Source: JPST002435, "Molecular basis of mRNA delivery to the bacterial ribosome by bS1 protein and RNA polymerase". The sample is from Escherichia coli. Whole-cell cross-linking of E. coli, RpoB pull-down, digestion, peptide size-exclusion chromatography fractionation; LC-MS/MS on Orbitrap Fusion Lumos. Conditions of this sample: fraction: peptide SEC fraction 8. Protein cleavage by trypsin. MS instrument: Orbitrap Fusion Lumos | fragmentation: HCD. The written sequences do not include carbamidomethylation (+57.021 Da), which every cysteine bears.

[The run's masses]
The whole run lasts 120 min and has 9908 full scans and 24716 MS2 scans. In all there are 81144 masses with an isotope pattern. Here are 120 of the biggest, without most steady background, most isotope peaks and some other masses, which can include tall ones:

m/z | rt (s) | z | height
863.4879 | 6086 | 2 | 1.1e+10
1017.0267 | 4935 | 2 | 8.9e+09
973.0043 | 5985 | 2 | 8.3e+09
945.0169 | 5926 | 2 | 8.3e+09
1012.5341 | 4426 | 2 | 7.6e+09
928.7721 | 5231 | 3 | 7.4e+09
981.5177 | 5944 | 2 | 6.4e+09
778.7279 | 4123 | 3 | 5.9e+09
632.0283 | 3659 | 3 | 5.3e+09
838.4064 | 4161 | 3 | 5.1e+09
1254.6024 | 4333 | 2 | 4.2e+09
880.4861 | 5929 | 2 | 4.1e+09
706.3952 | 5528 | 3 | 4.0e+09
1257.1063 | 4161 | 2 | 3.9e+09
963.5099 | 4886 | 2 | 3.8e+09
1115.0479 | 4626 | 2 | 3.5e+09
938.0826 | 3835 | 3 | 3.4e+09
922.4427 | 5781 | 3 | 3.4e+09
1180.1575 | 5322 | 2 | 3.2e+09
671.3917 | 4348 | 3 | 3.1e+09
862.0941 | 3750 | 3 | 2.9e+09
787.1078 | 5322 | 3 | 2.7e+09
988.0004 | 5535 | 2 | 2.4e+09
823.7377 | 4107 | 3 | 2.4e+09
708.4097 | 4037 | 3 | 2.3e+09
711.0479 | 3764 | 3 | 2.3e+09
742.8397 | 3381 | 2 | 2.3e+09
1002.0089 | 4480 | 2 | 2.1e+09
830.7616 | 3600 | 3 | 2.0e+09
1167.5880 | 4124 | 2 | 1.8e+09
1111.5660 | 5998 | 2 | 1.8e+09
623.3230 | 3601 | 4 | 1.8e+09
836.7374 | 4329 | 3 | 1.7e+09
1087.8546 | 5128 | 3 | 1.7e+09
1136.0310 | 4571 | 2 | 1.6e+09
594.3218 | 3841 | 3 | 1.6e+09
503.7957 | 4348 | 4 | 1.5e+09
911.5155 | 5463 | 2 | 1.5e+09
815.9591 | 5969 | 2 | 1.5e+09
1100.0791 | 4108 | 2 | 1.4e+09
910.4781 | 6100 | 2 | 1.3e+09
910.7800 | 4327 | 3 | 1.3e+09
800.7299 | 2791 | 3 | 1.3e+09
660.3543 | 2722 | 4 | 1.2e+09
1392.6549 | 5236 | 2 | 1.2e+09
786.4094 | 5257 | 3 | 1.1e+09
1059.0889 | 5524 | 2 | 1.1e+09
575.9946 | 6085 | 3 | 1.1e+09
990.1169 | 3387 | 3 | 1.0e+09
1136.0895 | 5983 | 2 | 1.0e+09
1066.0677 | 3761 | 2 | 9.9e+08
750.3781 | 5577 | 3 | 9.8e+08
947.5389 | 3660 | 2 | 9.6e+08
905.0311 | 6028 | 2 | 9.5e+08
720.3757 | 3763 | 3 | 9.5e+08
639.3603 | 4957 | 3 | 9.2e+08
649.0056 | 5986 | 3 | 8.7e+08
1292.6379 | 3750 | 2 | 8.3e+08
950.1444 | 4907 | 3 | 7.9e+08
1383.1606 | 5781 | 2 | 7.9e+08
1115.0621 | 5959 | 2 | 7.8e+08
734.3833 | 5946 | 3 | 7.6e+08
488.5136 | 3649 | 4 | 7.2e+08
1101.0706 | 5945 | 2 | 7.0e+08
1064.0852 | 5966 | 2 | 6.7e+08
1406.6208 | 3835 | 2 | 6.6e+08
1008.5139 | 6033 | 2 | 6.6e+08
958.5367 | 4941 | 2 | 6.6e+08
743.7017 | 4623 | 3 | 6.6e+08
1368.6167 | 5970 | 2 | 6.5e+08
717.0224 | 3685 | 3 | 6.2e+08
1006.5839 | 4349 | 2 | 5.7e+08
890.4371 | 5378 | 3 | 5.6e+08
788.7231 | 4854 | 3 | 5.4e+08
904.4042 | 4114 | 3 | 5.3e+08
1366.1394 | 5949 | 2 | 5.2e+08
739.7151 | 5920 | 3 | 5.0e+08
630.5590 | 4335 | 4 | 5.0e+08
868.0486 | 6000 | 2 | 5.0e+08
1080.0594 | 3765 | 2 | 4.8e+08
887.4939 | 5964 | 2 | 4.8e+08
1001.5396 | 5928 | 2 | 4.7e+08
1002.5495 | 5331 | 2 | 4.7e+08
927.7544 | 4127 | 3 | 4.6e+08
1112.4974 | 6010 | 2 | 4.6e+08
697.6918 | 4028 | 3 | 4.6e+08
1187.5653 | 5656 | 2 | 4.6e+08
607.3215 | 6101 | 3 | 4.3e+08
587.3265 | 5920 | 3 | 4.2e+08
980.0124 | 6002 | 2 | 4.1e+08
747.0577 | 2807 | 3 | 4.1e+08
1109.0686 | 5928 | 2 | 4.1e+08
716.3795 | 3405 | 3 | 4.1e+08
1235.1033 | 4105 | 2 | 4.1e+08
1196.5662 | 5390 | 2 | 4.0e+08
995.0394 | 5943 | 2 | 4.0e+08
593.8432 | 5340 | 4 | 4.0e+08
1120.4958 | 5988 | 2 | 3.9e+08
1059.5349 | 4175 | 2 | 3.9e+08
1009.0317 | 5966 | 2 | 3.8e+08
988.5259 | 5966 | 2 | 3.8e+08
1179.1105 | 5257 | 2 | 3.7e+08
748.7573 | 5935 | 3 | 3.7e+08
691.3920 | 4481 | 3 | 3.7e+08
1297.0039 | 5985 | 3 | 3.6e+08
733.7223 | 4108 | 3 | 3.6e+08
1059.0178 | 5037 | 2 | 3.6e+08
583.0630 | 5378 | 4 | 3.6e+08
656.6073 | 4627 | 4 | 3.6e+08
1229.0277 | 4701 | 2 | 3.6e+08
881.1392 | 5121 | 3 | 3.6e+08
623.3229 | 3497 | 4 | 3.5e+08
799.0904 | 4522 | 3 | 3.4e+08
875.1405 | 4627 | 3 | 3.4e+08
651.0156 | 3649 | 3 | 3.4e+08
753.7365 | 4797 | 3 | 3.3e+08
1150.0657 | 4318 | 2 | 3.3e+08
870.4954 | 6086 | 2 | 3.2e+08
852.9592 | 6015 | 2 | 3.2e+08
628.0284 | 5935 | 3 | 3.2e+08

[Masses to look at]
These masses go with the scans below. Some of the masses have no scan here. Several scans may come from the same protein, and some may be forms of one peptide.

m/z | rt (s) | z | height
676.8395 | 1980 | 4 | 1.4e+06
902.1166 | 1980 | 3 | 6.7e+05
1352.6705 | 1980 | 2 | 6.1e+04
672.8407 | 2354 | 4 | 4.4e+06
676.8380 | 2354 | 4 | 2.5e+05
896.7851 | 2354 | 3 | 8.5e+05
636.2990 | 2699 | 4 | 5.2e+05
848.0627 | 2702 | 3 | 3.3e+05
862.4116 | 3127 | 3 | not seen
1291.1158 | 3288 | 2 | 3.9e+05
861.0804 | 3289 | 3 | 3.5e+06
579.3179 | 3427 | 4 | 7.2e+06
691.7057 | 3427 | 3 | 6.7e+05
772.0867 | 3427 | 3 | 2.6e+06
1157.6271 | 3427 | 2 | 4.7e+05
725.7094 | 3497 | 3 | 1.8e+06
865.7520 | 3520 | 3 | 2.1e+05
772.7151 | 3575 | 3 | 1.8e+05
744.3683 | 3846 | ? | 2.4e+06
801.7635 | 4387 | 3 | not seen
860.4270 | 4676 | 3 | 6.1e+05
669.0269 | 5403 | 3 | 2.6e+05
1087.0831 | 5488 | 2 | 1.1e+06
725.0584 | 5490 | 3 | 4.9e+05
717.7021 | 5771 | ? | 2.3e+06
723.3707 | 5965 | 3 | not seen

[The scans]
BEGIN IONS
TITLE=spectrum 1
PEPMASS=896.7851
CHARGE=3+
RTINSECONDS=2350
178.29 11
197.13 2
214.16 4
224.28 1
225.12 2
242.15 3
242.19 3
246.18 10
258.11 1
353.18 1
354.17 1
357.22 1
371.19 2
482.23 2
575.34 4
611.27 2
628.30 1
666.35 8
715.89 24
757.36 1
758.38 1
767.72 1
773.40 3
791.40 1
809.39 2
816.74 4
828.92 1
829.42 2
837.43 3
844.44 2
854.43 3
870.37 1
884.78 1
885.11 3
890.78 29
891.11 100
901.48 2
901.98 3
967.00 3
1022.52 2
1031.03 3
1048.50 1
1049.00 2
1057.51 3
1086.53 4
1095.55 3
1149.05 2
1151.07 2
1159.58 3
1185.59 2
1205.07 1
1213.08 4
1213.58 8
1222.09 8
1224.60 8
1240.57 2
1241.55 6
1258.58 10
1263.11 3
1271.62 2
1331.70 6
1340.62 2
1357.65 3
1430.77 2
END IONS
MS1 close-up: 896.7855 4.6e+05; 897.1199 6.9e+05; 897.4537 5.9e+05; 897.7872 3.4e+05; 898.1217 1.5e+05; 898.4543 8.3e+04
What each peak is:
* 246.18 = y2
* 575.34 = y5
* 844.44 = y8
* 1331.70 = y12
* 666.35 = y12++
* 1430.77 = y13
* 715.89 = y13++
* 773.40 = y14++
* 837.43 = y15++
* 901.48 = y16++
* 967.00 = y17++
* 1031.03 = y18++
* 1095.55 = y19++
* 1159.58 = y20++
* 242.15 = b2
* 371.19 = b3
* 628.30 = b5
* 1258.58 = b10
* 1357.65 = b11
* 1057.51 = b18++
* 1222.09 = b21++
* 1271.62 = b22++
* 357.22 = y3-H2O
* 828.92 = y15-NH3++
* 1022.52 = y18-NH3++
* 1151.07 = y20-NH3++
* 225.12 = b2-NH3
* 353.18 = b3-H2O
* 354.17 = b3-NH3
* 482.23 = b4-NH3
* 611.27 = b5-NH3
* 870.37 = b7-NH3
* 1240.57 = b10-H2O
* 1241.55 = b10-NH3
* 1340.62 = b11-NH3
* 1048.50 = b18-H2O++
* 1049.00 = b18-NH3++
* 1149.05 = b20-NH3++
* 1213.08 = b21-H2O++
* 1213.58 = b21-NH3++
* 1263.11 = b22-NH3++
* 214.16 = a2
* 890.78 = prec-H2O+++
* 891.11 = prec-NH3+++
* 197.13 = internal-VP
* 258.11 = internal-EQ
* 829.42 = y15-NH3++ M+1
* 901.98 = y16++ M+1
Leading candidate: QLEQEQMKQDVPSFRPGDTVEVK [high, 99%]
From: Large ribosomal subunit protein bL19 (rplS, P0A7K8)

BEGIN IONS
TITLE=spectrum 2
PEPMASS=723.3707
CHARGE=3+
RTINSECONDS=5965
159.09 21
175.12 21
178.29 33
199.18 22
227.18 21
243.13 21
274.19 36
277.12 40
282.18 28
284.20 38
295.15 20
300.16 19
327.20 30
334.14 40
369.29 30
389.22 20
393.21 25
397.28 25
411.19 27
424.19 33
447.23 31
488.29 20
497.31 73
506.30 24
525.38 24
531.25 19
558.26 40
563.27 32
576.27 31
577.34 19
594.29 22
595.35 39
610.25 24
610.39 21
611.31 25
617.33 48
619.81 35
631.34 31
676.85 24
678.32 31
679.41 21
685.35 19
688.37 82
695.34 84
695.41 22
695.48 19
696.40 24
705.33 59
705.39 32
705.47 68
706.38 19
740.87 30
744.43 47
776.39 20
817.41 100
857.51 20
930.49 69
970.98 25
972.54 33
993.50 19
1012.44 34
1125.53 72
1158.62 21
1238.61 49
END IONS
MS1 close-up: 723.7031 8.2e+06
What each peak is:
* 175.12 = y1
* 274.19 = y2
* 389.22 = y3
* 488.29 = y4
* 617.33 = y5
* 688.37 = y6
* 817.41 = y7
* 930.49 = y8
* 1012.44 = b9
* 1125.53 = b10
* 563.27 = b10++
* 1238.61 = b11
* 619.81 = b11++
* 740.87 = b13++
* 776.39 = b14++
* 300.16 = internal-AEV
Leading candidate: GTDPDHIFEILLEAEVDVR [high, 99%]
From: Probable transcriptional regulatory protein YeeN (yeeN, P0A8A2)

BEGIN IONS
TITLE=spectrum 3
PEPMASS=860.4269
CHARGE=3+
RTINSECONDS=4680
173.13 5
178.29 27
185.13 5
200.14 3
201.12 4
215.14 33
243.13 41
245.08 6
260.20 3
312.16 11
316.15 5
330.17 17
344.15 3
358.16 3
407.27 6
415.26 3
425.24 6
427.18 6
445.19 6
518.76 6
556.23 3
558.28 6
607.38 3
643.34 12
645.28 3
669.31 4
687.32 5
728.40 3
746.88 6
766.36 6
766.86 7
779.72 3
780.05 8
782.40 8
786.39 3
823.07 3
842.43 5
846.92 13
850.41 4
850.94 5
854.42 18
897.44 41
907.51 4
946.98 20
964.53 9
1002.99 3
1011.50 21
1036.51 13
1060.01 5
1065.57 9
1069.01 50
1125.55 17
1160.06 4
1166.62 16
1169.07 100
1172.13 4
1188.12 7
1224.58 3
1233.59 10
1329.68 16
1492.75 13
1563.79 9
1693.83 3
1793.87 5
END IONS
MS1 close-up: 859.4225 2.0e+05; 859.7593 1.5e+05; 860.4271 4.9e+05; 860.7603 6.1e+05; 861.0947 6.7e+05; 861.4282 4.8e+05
What each peak is:
* 260.20 = y2
* 407.27 = y3
* 607.38 = y5
* 907.51 = y7
* 964.53 = y8
* 1065.57 = y9
* 1166.62 = y10
* 1329.68 = y11
* 1492.75 = y12
* 746.88 = y12++
* 1563.79 = y13
* 782.40 = y13++
* 846.92 = y14++
* 1793.87 = y15
* 897.44 = y15++
* 946.98 = y16++
* 1011.50 = y17++
* 1069.01 = y18++
* 1125.55 = y19++
* 1169.07 = y20++
* 779.72 = y20+++
* 1233.59 = y21++
* 243.13 = b2
* 330.17 = b3
* 558.28 = b5
* 687.32 = b6
* 786.39 = b7
* 1002.99 = y17-NH3++
* 1060.01 = y18-H2O++
* 1160.06 = y20-H2O++
* 1224.58 = y21-H2O++
* 312.16 = b3-H2O
* 425.24 = b4-H2O
* 669.31 = b6-H2O
* 215.14 = a2
* 854.42 = prec-H2O+++
* 173.13 = internal-SL-CO
* 201.12 = internal-SL
* 245.08 = internal-DE
* 316.15 = internal-SLD
* 344.15 = internal-DEV
* 358.16 = internal-LDE
* 445.19 = internal-ESLD
* 780.05 = y20+++ M+1
Leading candidate: LESLDEVTEAYYTTGHYSIFIK [high, 99%]
From: Regulatory protein AsnC (asnC, P0ACI8)

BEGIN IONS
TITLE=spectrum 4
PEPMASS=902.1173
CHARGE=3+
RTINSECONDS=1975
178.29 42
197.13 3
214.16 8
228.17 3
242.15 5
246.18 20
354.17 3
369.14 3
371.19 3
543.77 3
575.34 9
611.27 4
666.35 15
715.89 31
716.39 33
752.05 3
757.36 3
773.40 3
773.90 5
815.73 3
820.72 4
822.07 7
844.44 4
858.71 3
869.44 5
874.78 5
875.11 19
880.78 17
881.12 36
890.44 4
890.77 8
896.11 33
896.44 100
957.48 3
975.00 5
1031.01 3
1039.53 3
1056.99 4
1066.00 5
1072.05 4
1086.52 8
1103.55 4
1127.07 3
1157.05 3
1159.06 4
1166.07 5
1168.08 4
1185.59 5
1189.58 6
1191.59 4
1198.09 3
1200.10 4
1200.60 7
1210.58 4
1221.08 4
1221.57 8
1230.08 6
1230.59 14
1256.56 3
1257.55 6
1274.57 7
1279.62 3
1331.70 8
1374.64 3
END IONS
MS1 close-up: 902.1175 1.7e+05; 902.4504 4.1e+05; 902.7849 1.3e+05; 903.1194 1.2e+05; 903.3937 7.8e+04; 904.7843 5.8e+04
Compared with scan 1, the neutral mass is about 16.00 Da heavier. Recurring here: that scan's b3, y2, y5, y8, y12, y12++, y13++ and y14++. Moved by the same mass, divided by the ion's charge: that scan's b10 to 1274.57, b21++ to 1230.08, b22++ to 1279.62, y17++ to 975.00, y19++ to 1103.55.
What each peak is:
* 246.18 = y2
* 575.34 = y5
* 844.44 = y8
* 1331.70 = y12
* 666.35 = y12++
* 715.89 = y13++
* 773.40 = y14++
* 975.00 = y17++
* 1103.55 = y19++
* 242.15 = b2
* 371.19 = b3
* 1274.57 = b10
* 1230.08 = b21++
* 1279.62 = b22++
* 228.17 = y2-H2O
* 1159.06 = y20-NH3++
* 354.17 = b3-NH3
* 611.27 = b5-NH3
* 1210.58 = b10-CH4SO
* 1256.56 = b10-H2O
* 1257.55 = b10-NH3
* 1056.99 = b18-NH3++
* 1157.05 = b20-NH3++
* 1221.08 = b21-H2O++
* 1221.57 = b21-NH3++
* 214.16 = a2
* 880.78 = prec-CH4SO+++
* 896.11 = prec-H2O+++
* 896.44 = prec-NH3+++
* 197.13 = internal-VP
* 716.39 = y13++ M+1
* 773.90 = y14++ M+1
* 881.12 = prec-CH4SO+++ M+1
* 1230.59 = b21++ M+1
Leading candidate: QLEQEQM(+15.99)KQDVPSFRPGDTVEVK [high, 99%]
From: Large ribosomal subunit protein bL19 (rplS, P0A7K8)

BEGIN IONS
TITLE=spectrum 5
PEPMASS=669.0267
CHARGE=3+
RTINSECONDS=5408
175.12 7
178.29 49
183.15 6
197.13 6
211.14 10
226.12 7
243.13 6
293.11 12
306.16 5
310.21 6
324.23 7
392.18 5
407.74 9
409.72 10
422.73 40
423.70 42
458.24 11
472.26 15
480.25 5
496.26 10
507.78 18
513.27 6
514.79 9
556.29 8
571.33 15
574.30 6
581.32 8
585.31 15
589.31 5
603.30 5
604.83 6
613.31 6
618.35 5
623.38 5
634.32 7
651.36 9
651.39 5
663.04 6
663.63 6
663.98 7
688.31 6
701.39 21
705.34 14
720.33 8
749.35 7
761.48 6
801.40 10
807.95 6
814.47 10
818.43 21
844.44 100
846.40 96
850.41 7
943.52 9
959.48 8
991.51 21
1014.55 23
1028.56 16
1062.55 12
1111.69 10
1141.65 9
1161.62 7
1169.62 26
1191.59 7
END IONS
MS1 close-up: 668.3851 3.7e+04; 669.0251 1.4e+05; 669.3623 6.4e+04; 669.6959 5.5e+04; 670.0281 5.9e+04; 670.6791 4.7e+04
What each peak is:
* 618.35 = y6
* 844.44 = y8
* 422.73 = y8++
* 991.51 = y9
* 496.26 = y9++
* 1062.55 = y10
* 1191.59 = y11
* 293.11 = b2
* 392.18 = b3
* 701.39 = b6
* 814.47 = b7
* 943.52 = b8
* 1014.55 = b9
* 1161.62 = b10
* 310.21 = internal-PVI
* 623.38 = internal-PVIIEA
Leading candidate: YEVPVIIEAFPETLAGEK [fairly high, 90%]
From: PTS system N,N'-diacetylchitobiose-specific EIIB component (chbB, P69830)

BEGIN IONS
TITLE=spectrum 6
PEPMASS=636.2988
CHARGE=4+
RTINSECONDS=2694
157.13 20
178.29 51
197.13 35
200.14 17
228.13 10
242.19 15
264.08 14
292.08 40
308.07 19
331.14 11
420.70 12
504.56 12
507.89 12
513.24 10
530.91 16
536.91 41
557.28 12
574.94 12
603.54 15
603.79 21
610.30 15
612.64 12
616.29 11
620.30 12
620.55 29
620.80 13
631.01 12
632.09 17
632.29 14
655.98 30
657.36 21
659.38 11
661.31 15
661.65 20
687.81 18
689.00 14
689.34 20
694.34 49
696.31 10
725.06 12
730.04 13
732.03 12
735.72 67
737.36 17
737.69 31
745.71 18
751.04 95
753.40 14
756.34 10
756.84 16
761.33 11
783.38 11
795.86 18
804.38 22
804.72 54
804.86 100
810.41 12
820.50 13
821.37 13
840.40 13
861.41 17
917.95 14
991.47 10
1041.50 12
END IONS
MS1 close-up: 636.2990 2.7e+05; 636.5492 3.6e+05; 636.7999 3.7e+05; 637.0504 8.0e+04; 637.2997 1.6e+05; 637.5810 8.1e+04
What each peak is:
* 557.28 = y5
* 783.38 = y7
* 840.40 = y8
* 420.70 = y8++
* 513.24 = y10++
* 687.81 = y13++
* 756.34 = y14++
* 504.56 = y14+++
* 804.86 = y15++
* 536.91 = y15+++
* 861.41 = y16++
* 917.95 = y17++
* 991.47 = y18++
* 661.31 = y18+++
* 694.34 = y19+++
* 732.03 = y20+++
* 751.04 = y21+++
* 804.38 = y22+++
* 603.54 = y22++++
* 292.08 = b2
* 821.37 = b7
* 795.86 = y15-H2O++
* 264.08 = a2
* 620.30 = prec-CH4SO++++
* 331.14 = internal-CGL
* 603.79 = y22++++ M+1
* 620.55 = prec-CH4SO++++ M+1
* 620.80 = prec-CH4SO++++ M+2
* 661.65 = y18+++ M+1
* 756.84 = y14++ M+1
* 804.72 = y22+++ M+1
Leading candidate: MCGLVM(+15.99)LLPHGYEGQGPEHSSAR [high, 98%]
From: 2-oxoglutarate dehydrogenase E1 component (sucA, P0AFG5)

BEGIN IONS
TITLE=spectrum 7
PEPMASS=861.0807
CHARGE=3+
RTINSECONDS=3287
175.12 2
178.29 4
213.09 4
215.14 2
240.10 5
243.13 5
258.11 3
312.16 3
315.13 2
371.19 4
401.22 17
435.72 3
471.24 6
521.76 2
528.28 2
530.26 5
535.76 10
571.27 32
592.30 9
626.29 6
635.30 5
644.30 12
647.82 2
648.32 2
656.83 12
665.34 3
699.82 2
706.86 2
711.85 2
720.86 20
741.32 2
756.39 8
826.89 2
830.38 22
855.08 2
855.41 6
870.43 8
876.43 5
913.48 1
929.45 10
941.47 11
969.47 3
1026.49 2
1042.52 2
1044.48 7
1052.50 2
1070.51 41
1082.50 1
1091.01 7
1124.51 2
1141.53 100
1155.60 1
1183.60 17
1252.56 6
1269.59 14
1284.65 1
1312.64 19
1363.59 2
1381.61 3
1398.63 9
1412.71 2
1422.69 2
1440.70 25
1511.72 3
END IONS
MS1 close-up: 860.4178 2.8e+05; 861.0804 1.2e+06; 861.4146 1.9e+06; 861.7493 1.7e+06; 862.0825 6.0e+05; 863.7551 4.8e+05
What each peak is:
* 175.12 = y1
* 401.22 = y3
* 530.26 = y4
* 644.30 = y5
* 830.38 = y6
* 929.45 = y7
* 1044.48 = y8
* 1141.53 = y9
* 571.27 = y9++
* 1269.59 = y10
* 635.30 = y10++
* 1398.63 = y11
* 699.82 = y11++
* 1511.72 = y12
* 528.28 = b4
* 756.39 = b6
* 870.43 = b7
* 435.72 = b7++
* 941.47 = b8
* 471.24 = b8++
* 1070.51 = b9
* 535.76 = b9++
* 1183.60 = b10
* 592.30 = b10++
* 1312.64 = b11
* 656.83 = b11++
* 1440.70 = b12
* 720.86 = b12++
* 826.89 = b14++
* 876.43 = b15++
* 969.47 = b16++
* 1026.49 = b17++
* 1091.01 = b18++
* 626.29 = y5-H2O
* 1124.51 = y9-NH3
* 1252.56 = y10-NH3
* 1381.61 = y11-NH3
* 1052.50 = b9-H2O
* 647.82 = b11-H2O++
* 648.32 = b11-NH3++
* 1422.69 = b12-H2O
* 711.85 = b12-H2O++
* 1082.50 = b18-NH3++
* 913.48 = a8
* 1042.52 = a9
* 1155.60 = a10
* 1284.65 = a11
* 1412.71 = a12
* 855.08 = prec-H2O+++
* 855.41 = prec-NH3+++
* 213.09 = internal-PD
* 215.14 = internal-LE-CO
* 240.10 = internal-EQ-H2O
* 243.13 = internal-LE
* 258.11 = internal-EQ
* 312.16 = internal-PDV
* 315.13 = internal-NAE
* 371.19 = internal-LEQ
* 741.32 = internal-PDVWNE
Leading candidate: ERLEEVNAELEQPDVWNEPER [high, 99%]
From: Peptide chain release factor 2 (prfB, P66024)

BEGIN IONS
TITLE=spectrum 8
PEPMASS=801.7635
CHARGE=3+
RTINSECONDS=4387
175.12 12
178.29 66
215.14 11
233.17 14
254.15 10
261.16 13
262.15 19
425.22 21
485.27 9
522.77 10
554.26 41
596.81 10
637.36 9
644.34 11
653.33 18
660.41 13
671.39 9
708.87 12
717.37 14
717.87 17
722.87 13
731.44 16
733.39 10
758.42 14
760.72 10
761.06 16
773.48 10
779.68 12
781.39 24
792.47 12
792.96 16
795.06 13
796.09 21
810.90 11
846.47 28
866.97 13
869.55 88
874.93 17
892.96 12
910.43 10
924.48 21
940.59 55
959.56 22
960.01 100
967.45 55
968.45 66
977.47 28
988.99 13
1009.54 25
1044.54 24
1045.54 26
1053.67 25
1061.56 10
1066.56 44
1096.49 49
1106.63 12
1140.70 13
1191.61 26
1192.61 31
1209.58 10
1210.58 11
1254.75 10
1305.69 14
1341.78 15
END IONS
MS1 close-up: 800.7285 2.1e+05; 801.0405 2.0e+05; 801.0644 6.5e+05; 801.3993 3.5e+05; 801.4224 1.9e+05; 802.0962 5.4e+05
What each peak is:
* 175.12 = y1
* 660.41 = y6
* 731.44 = y7
* 846.47 = y8
* 959.56 = y9
* 1106.63 = y10
* 866.97 = y15++
* 924.48 = y16++
* 960.01 = y17++
* 1009.54 = y18++
* 1066.56 = y19++
* 485.27 = b5
* 722.87 = b13++
* 254.15 = b3-H2O
* 653.33 = b7-H2O
* 796.09 = prec-NH3+++
Leading candidate: ATVNVADLDRNQFLDASLTLAR [high, 99%]
From: Uncharacterized protein YaeQ (yaeQ, P0AA97)

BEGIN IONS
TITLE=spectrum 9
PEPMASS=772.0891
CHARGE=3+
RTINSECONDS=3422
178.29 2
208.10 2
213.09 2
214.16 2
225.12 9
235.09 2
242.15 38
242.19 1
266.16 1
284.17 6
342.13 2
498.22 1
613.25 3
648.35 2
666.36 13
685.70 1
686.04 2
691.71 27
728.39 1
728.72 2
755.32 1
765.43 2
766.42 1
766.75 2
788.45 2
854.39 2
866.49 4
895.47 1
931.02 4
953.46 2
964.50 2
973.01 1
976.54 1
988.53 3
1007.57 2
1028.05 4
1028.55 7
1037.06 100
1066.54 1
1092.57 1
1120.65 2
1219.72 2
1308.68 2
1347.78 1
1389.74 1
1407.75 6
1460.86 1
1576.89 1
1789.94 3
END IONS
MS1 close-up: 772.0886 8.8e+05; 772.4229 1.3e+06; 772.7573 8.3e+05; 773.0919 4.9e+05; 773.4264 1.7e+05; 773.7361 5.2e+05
What each peak is:
* 284.17 = y2
* 666.36 = y6
* 765.43 = y7
* 1007.57 = y9
* 1120.65 = y10
* 1219.72 = y11
* 1347.78 = y12
* 1460.86 = y13
* 788.45 = y14++
* 866.49 = y16++
* 931.02 = y17++
* 988.53 = y18++
* 1037.06 = y19++
* 691.71 = y19+++
* 242.15 = b2
* 854.39 = b8
* 266.16 = y2-H2O
* 648.35 = y6-H2O
* 1028.05 = y19-H2O++
* 1028.55 = y19-NH3++
* 1092.57 = y20-NH3++
* 225.12 = b2-NH3
* 214.16 = a2
* 766.42 = prec-NH3+++
* 213.09 = internal-PD
* 342.13 = internal-PDE
* 498.22 = internal-PDEGV
* 613.25 = internal-PDEGVD
* 766.75 = prec-NH3+++ M+1
Leading candidate: LQPDEGVDIQVLNKVPGLDHK [high, 99%]
From: Glucose-6-phosphate 1-dehydrogenase (zwf, Q8XCJ6)

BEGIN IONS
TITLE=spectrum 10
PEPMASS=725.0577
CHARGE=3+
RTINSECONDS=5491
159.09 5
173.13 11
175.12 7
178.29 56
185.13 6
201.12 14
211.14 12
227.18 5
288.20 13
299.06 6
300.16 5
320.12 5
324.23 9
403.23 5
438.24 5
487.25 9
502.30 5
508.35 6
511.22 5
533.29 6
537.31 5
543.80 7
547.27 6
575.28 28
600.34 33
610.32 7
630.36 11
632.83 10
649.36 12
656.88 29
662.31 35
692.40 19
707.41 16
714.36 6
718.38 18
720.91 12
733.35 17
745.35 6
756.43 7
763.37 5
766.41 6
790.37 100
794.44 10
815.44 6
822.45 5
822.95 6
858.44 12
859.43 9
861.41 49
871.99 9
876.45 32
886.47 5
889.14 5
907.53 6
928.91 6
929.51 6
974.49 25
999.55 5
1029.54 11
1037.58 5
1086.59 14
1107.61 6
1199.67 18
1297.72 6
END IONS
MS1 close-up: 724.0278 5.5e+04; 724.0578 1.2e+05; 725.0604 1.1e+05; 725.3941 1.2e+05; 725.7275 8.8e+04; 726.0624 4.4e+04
What each peak is:
* 175.12 = y1
* 288.20 = y2
* 403.23 = y3
* 575.28 = y5
* 662.31 = y6
* 733.35 = y7
* 790.37 = y8
* 861.41 = y9
* 974.49 = y10
* 1297.72 = y13
* 649.36 = y13++
* 201.12 = b2
* 763.37 = b7
* 876.45 = b8
* 1086.59 = b10
* 1199.67 = b11
* 745.35 = b7-H2O
* 858.44 = b8-H2O
* 859.43 = b8-NH3
* 173.13 = a2
* 185.13 = internal-AI
* 211.14 = internal-IP
* 227.18 = internal-LI
* 324.23 = internal-IPL
* 508.35 = internal-PLIIA
Leading candidate: TVYDNVAIPLIIAGASGDDIR [high, 99%]
From: Cell division ATP-binding protein FtsE (ftsE, P0A9R9)

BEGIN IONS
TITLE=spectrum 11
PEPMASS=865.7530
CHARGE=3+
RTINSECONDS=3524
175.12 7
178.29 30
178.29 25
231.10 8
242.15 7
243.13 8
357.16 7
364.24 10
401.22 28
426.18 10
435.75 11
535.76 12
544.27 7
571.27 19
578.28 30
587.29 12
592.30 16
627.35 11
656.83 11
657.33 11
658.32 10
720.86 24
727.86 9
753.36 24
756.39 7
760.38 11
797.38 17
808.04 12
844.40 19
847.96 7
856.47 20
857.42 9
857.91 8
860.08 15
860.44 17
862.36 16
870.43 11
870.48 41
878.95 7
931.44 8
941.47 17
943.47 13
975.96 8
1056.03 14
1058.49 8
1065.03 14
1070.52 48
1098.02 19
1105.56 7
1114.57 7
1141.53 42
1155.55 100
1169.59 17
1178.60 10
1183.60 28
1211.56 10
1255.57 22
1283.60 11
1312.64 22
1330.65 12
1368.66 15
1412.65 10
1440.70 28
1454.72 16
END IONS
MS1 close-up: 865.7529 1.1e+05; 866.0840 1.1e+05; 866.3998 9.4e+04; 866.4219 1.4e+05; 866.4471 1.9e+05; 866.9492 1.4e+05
Compared with scan 7, this peptide measures about 14.02 Da heavier. Recurring here: that scan's b10, b10++, b11, b11++, b12, b12++, y1 and y3. Moved by the same mass, divided by the ion's charge: scan 7's b18++ to 1098.02, y4 to 544.27, y5 to 658.32, y6 to 844.40, y7 to 943.47.
What each peak is:
* 175.12 = y1
* 401.22 = y3
* 544.27 = y4
* 658.32 = y5
* 844.40 = y6
* 943.47 = y7
* 1058.49 = y8
* 1155.55 = y9
* 578.28 = y9++
* 1283.60 = y10
* 1412.65 = y11
* 657.33 = b5
* 756.39 = b6
* 870.43 = b7
* 941.47 = b8
* 1070.52 = b9
* 535.76 = b9++
* 1183.60 = b10
* 592.30 = b10++
* 1312.64 = b11
* 656.83 = b11++
* 1440.70 = b12
* 720.86 = b12++
* 1098.02 = b18++
* 760.38 = b13-H2O++
* 860.08 = prec-NH3+++
* 243.13 = internal-LE
Leading candidate: ERLEEVNAELEQPDVWNE(+14.02)PER [fairly high, 90%]
From: Peptide chain release factor 2 (prfB, P66024)

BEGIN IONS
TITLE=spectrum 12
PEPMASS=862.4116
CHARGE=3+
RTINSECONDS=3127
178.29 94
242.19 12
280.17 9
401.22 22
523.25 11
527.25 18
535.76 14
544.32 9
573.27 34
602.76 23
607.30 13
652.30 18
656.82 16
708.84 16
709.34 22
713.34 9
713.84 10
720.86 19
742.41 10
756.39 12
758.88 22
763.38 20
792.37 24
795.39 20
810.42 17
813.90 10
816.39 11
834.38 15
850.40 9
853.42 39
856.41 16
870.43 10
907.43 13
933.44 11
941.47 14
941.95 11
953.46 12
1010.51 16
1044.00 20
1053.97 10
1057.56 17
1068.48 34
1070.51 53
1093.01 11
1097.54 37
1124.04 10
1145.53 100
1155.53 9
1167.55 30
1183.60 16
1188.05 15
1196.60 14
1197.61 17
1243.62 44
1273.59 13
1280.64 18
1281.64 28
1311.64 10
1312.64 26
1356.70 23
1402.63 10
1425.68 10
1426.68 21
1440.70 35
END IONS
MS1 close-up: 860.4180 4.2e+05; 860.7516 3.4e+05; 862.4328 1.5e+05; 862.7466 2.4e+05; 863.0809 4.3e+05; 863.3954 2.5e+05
Compared with scan 7, the neutral mass is about 3.99 Da heavier. Recurring here: that scan's b9, b9++, b10, b11, b11++, b12, b12++ and y3. Shifted by that mass, divided by the ion's charge: that scan's b18++ to 1093.01, y6 to 834.38, y7 to 933.44, y9 to 1145.53, y9++ to 573.27.
What each peak is:
* 401.22 = y3
* 834.38 = y6
* 933.44 = y7
* 1145.53 = y9
* 573.27 = y9++
* 1273.59 = y10
* 1402.63 = y11
* 756.39 = b6
* 870.43 = b7
* 941.47 = b8
* 1070.51 = b9
* 535.76 = b9++
* 1183.60 = b10
* 1312.64 = b11
* 656.82 = b11++
* 1440.70 = b12
* 720.86 = b12++
* 1093.01 = b18++
* 527.25 = b9-NH3++
* 856.41 = prec-H2O+++
Leading candidate: ERLEEVNAELEQPDVW(+3.99)NEPER [fairly high, 85%]
From: Peptide chain release factor 2 (prfB, P66024)

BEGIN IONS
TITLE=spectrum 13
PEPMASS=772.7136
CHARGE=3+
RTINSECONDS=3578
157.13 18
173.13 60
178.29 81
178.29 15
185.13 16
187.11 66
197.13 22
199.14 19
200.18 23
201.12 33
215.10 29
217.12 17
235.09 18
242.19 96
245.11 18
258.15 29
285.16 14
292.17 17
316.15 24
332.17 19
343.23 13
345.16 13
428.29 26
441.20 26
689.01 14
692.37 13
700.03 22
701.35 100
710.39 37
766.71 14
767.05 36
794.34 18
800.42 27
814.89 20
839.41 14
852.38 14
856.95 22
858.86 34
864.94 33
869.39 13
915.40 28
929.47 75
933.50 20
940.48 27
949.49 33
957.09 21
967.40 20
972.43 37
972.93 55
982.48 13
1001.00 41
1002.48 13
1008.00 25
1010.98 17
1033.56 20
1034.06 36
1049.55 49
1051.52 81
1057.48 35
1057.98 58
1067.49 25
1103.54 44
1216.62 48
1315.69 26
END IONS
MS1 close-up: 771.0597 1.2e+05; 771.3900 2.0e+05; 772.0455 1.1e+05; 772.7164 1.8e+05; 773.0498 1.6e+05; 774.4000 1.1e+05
What each peak is:
* 710.39 = y6
* 940.48 = y8
* 1103.54 = y9
* 1216.62 = y10
* 1315.69 = y11
* 800.42 = y14++
* 864.94 = y15++
* 929.47 = y16++
* 1001.00 = y17++
* 1051.52 = y18++
* 701.35 = y18+++
* 215.10 = b2
* 316.15 = b3
* 692.37 = y6-H2O
* 441.20 = b4-H2O
* 187.11 = a2
* 766.71 = prec-H2O+++
* 285.16 = internal-GNI
* 767.05 = prec-H2O+++ M+1
Leading candidate: DVTE(+14.02)EEGNIVIYTEPTDLHK [fairly high, 90%]
From: Probable transcriptional regulatory protein YeeN (yeeN, P0A8A2)

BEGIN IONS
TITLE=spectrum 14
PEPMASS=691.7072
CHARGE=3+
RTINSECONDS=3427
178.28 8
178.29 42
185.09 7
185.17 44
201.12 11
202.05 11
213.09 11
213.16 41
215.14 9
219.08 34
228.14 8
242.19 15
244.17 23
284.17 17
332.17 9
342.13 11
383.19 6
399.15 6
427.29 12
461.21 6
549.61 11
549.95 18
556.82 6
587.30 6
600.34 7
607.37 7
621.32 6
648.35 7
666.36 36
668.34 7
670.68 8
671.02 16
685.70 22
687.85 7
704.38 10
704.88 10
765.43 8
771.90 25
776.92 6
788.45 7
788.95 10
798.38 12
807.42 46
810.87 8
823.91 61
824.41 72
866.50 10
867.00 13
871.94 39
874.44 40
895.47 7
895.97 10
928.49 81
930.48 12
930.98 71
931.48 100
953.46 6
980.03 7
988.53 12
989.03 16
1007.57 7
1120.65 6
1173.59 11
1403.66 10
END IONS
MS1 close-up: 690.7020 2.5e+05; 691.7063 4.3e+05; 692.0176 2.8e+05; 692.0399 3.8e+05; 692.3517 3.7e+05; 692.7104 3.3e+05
Against scan 9, the neutral mass is about 241.15 Da lighter. The two peak together, so the shorter may have broken off the longer in the ion source. Recurring here: that scan's y2, y6, y7, y9, y10, y14++, y16++ and y18++.
What each peak is:
* 284.17 = y2
* 666.36 = y6
* 765.43 = y7
* 1007.57 = y9
* 1120.65 = y10
* 788.45 = y14++
* 866.50 = y16++
* 988.53 = y18++
* 213.09 = b2
* 342.13 = b3
* 399.15 = b4
* 953.46 = b9
* 704.38 = b13++
* 895.47 = b17++
* 648.35 = y6-H2O
* 185.09 = a2
* 685.70 = prec-H2O+++
* 704.88 = b13++ M+1
* 788.95 = y14++ M+1
* 867.00 = y16++ M+1
* 895.97 = b17++ M+1
* 989.03 = y18++ M+1
Leading candidate: PDEGVDIQVLNKVPGLDHK [high, 99%]
From: Glucose-6-phosphate 1-dehydrogenase (zwf, Q8XCJ6)

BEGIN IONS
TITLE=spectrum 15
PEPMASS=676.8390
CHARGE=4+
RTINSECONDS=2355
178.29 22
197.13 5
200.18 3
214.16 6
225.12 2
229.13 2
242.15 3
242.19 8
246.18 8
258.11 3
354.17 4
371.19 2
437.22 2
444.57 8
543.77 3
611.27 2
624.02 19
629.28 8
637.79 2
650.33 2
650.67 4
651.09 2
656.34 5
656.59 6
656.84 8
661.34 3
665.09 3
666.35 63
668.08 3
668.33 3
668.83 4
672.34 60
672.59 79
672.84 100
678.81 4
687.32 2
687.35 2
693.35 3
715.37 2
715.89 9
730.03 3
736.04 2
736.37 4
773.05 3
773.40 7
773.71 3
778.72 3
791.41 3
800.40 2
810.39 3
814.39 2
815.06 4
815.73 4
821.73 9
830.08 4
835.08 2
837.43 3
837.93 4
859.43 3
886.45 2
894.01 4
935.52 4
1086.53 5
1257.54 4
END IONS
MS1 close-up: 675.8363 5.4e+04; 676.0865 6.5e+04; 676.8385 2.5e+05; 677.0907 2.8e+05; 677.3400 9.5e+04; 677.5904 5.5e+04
Same neutral mass as scan 4, at another charge, but 6 min later. The peaks in common include that scan's b2, b3, y2, y12++, y13++ and y14++.
What each peak is:
* 246.18 = y2
* 666.35 = y12++
* 444.57 = y12+++
* 715.89 = y13++
* 773.40 = y14++
* 837.43 = y15++
* 650.33 = y17+++
* 736.04 = y19+++
* 778.72 = y20+++
* 821.73 = y21+++
* 859.43 = y22+++
* 242.15 = b2
* 371.19 = b3
* 637.79 = b10++
* 687.32 = b11++
* 225.12 = b2-NH3
* 354.17 = b3-NH3
* 611.27 = b5-NH3
* 1257.54 = b10-NH3
* 629.28 = b10-NH3++
* 678.81 = b11-NH3++
* 214.16 = a2
* 672.59 = prec-NH3++++
* 197.13 = internal-VP
* 258.11 = internal-EQ
* 650.67 = y17+++ M+1
* 672.84 = prec-NH3++++ M+1
* 736.37 = y19+++ M+1
* 837.93 = y15++ M+1
Leading candidate: QLEQEQM(+15.99)KQDVPSFRPGDTVEVK [high, 99%]
From: Large ribosomal subunit protein bL19 (rplS, P0A7K8)

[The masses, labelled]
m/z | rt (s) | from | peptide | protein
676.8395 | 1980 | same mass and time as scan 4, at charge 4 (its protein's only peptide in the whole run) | QLEQEQM(+15.99)KQDVPSFRPGDTVEVK | rplS (rests on one peptide)
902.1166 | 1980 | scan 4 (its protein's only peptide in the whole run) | QLEQEQM(+15.99)KQDVPSFRPGDTVEVK | rplS (rests on one peptide)
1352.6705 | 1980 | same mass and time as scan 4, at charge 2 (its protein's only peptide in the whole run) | QLEQEQM(+15.99)KQDVPSFRPGDTVEVK | rplS (rests on one peptide)
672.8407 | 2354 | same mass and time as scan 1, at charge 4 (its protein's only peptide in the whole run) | QLEQEQMKQDVPSFRPGDTVEVK | rplS (rests on one peptide)
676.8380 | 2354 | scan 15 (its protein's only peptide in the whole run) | QLEQEQM(+15.99)KQDVPSFRPGDTVEVK | rplS (rests on one peptide)
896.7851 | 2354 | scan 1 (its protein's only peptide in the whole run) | QLEQEQMKQDVPSFRPGDTVEVK | rplS (rests on one peptide)
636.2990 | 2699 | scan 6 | MCGLVM(+15.99)LLPHGYEGQGPEHSSAR | sucA
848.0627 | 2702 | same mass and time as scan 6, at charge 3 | MCGLVM(+15.99)LLPHGYEGQGPEHSSAR | sucA
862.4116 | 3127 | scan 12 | ERLEEVNAELEQPDVW(+3.99)NEPER | prfB
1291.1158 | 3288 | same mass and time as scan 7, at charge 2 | ERLEEVNAELEQPDVWNEPER | prfB
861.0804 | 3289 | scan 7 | ERLEEVNAELEQPDVWNEPER | prfB
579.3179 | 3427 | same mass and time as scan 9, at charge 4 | LQPDEGVDIQVLNKVPGLDHK | zwf
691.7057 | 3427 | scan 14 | PDEGVDIQVLNKVPGLDHK | zwf
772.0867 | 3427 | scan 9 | LQPDEGVDIQVLNKVPGLDHK | zwf
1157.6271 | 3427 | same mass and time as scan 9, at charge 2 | LQPDEGVDIQVLNKVPGLDHK | zwf
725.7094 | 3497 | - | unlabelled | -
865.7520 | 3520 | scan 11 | ERLEEVNAELEQPDVWNE(+14.02)PER | prfB
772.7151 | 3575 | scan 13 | DVTE(+14.02)EEGNIVIYTEPTDLHK | yeeN
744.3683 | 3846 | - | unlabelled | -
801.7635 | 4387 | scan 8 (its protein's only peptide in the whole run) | ATVNVADLDRNQFLDASLTLAR | yaeQ (rests on one peptide)
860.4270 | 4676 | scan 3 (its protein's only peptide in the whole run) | LESLDEVTEAYYTTGHYSIFIK | asnC (rests on one peptide)
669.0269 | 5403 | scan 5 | YEVPVIIEAFPETLAGEK | chbB
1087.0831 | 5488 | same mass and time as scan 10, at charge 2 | TVYDNVAIPLIIAGASGDDIR | ftsE
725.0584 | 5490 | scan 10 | TVYDNVAIPLIIAGASGDDIR | ftsE
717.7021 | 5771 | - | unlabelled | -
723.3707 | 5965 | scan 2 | GTDPDHIFEILLEAEVDVR | yeeN

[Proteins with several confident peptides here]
- Scans 2 and 13: 2 peptides of Probable transcriptional regulatory protein YeeN (yeeN, P0A8A2). These scans cover residues 141-179 of its 238 residues.
- Scans 9 and 14: 2 peptides of Glucose-6-phosphate 1-dehydrogenase (zwf, Q8XCJ6). These scans cover residues 376-396 of its 491 residues.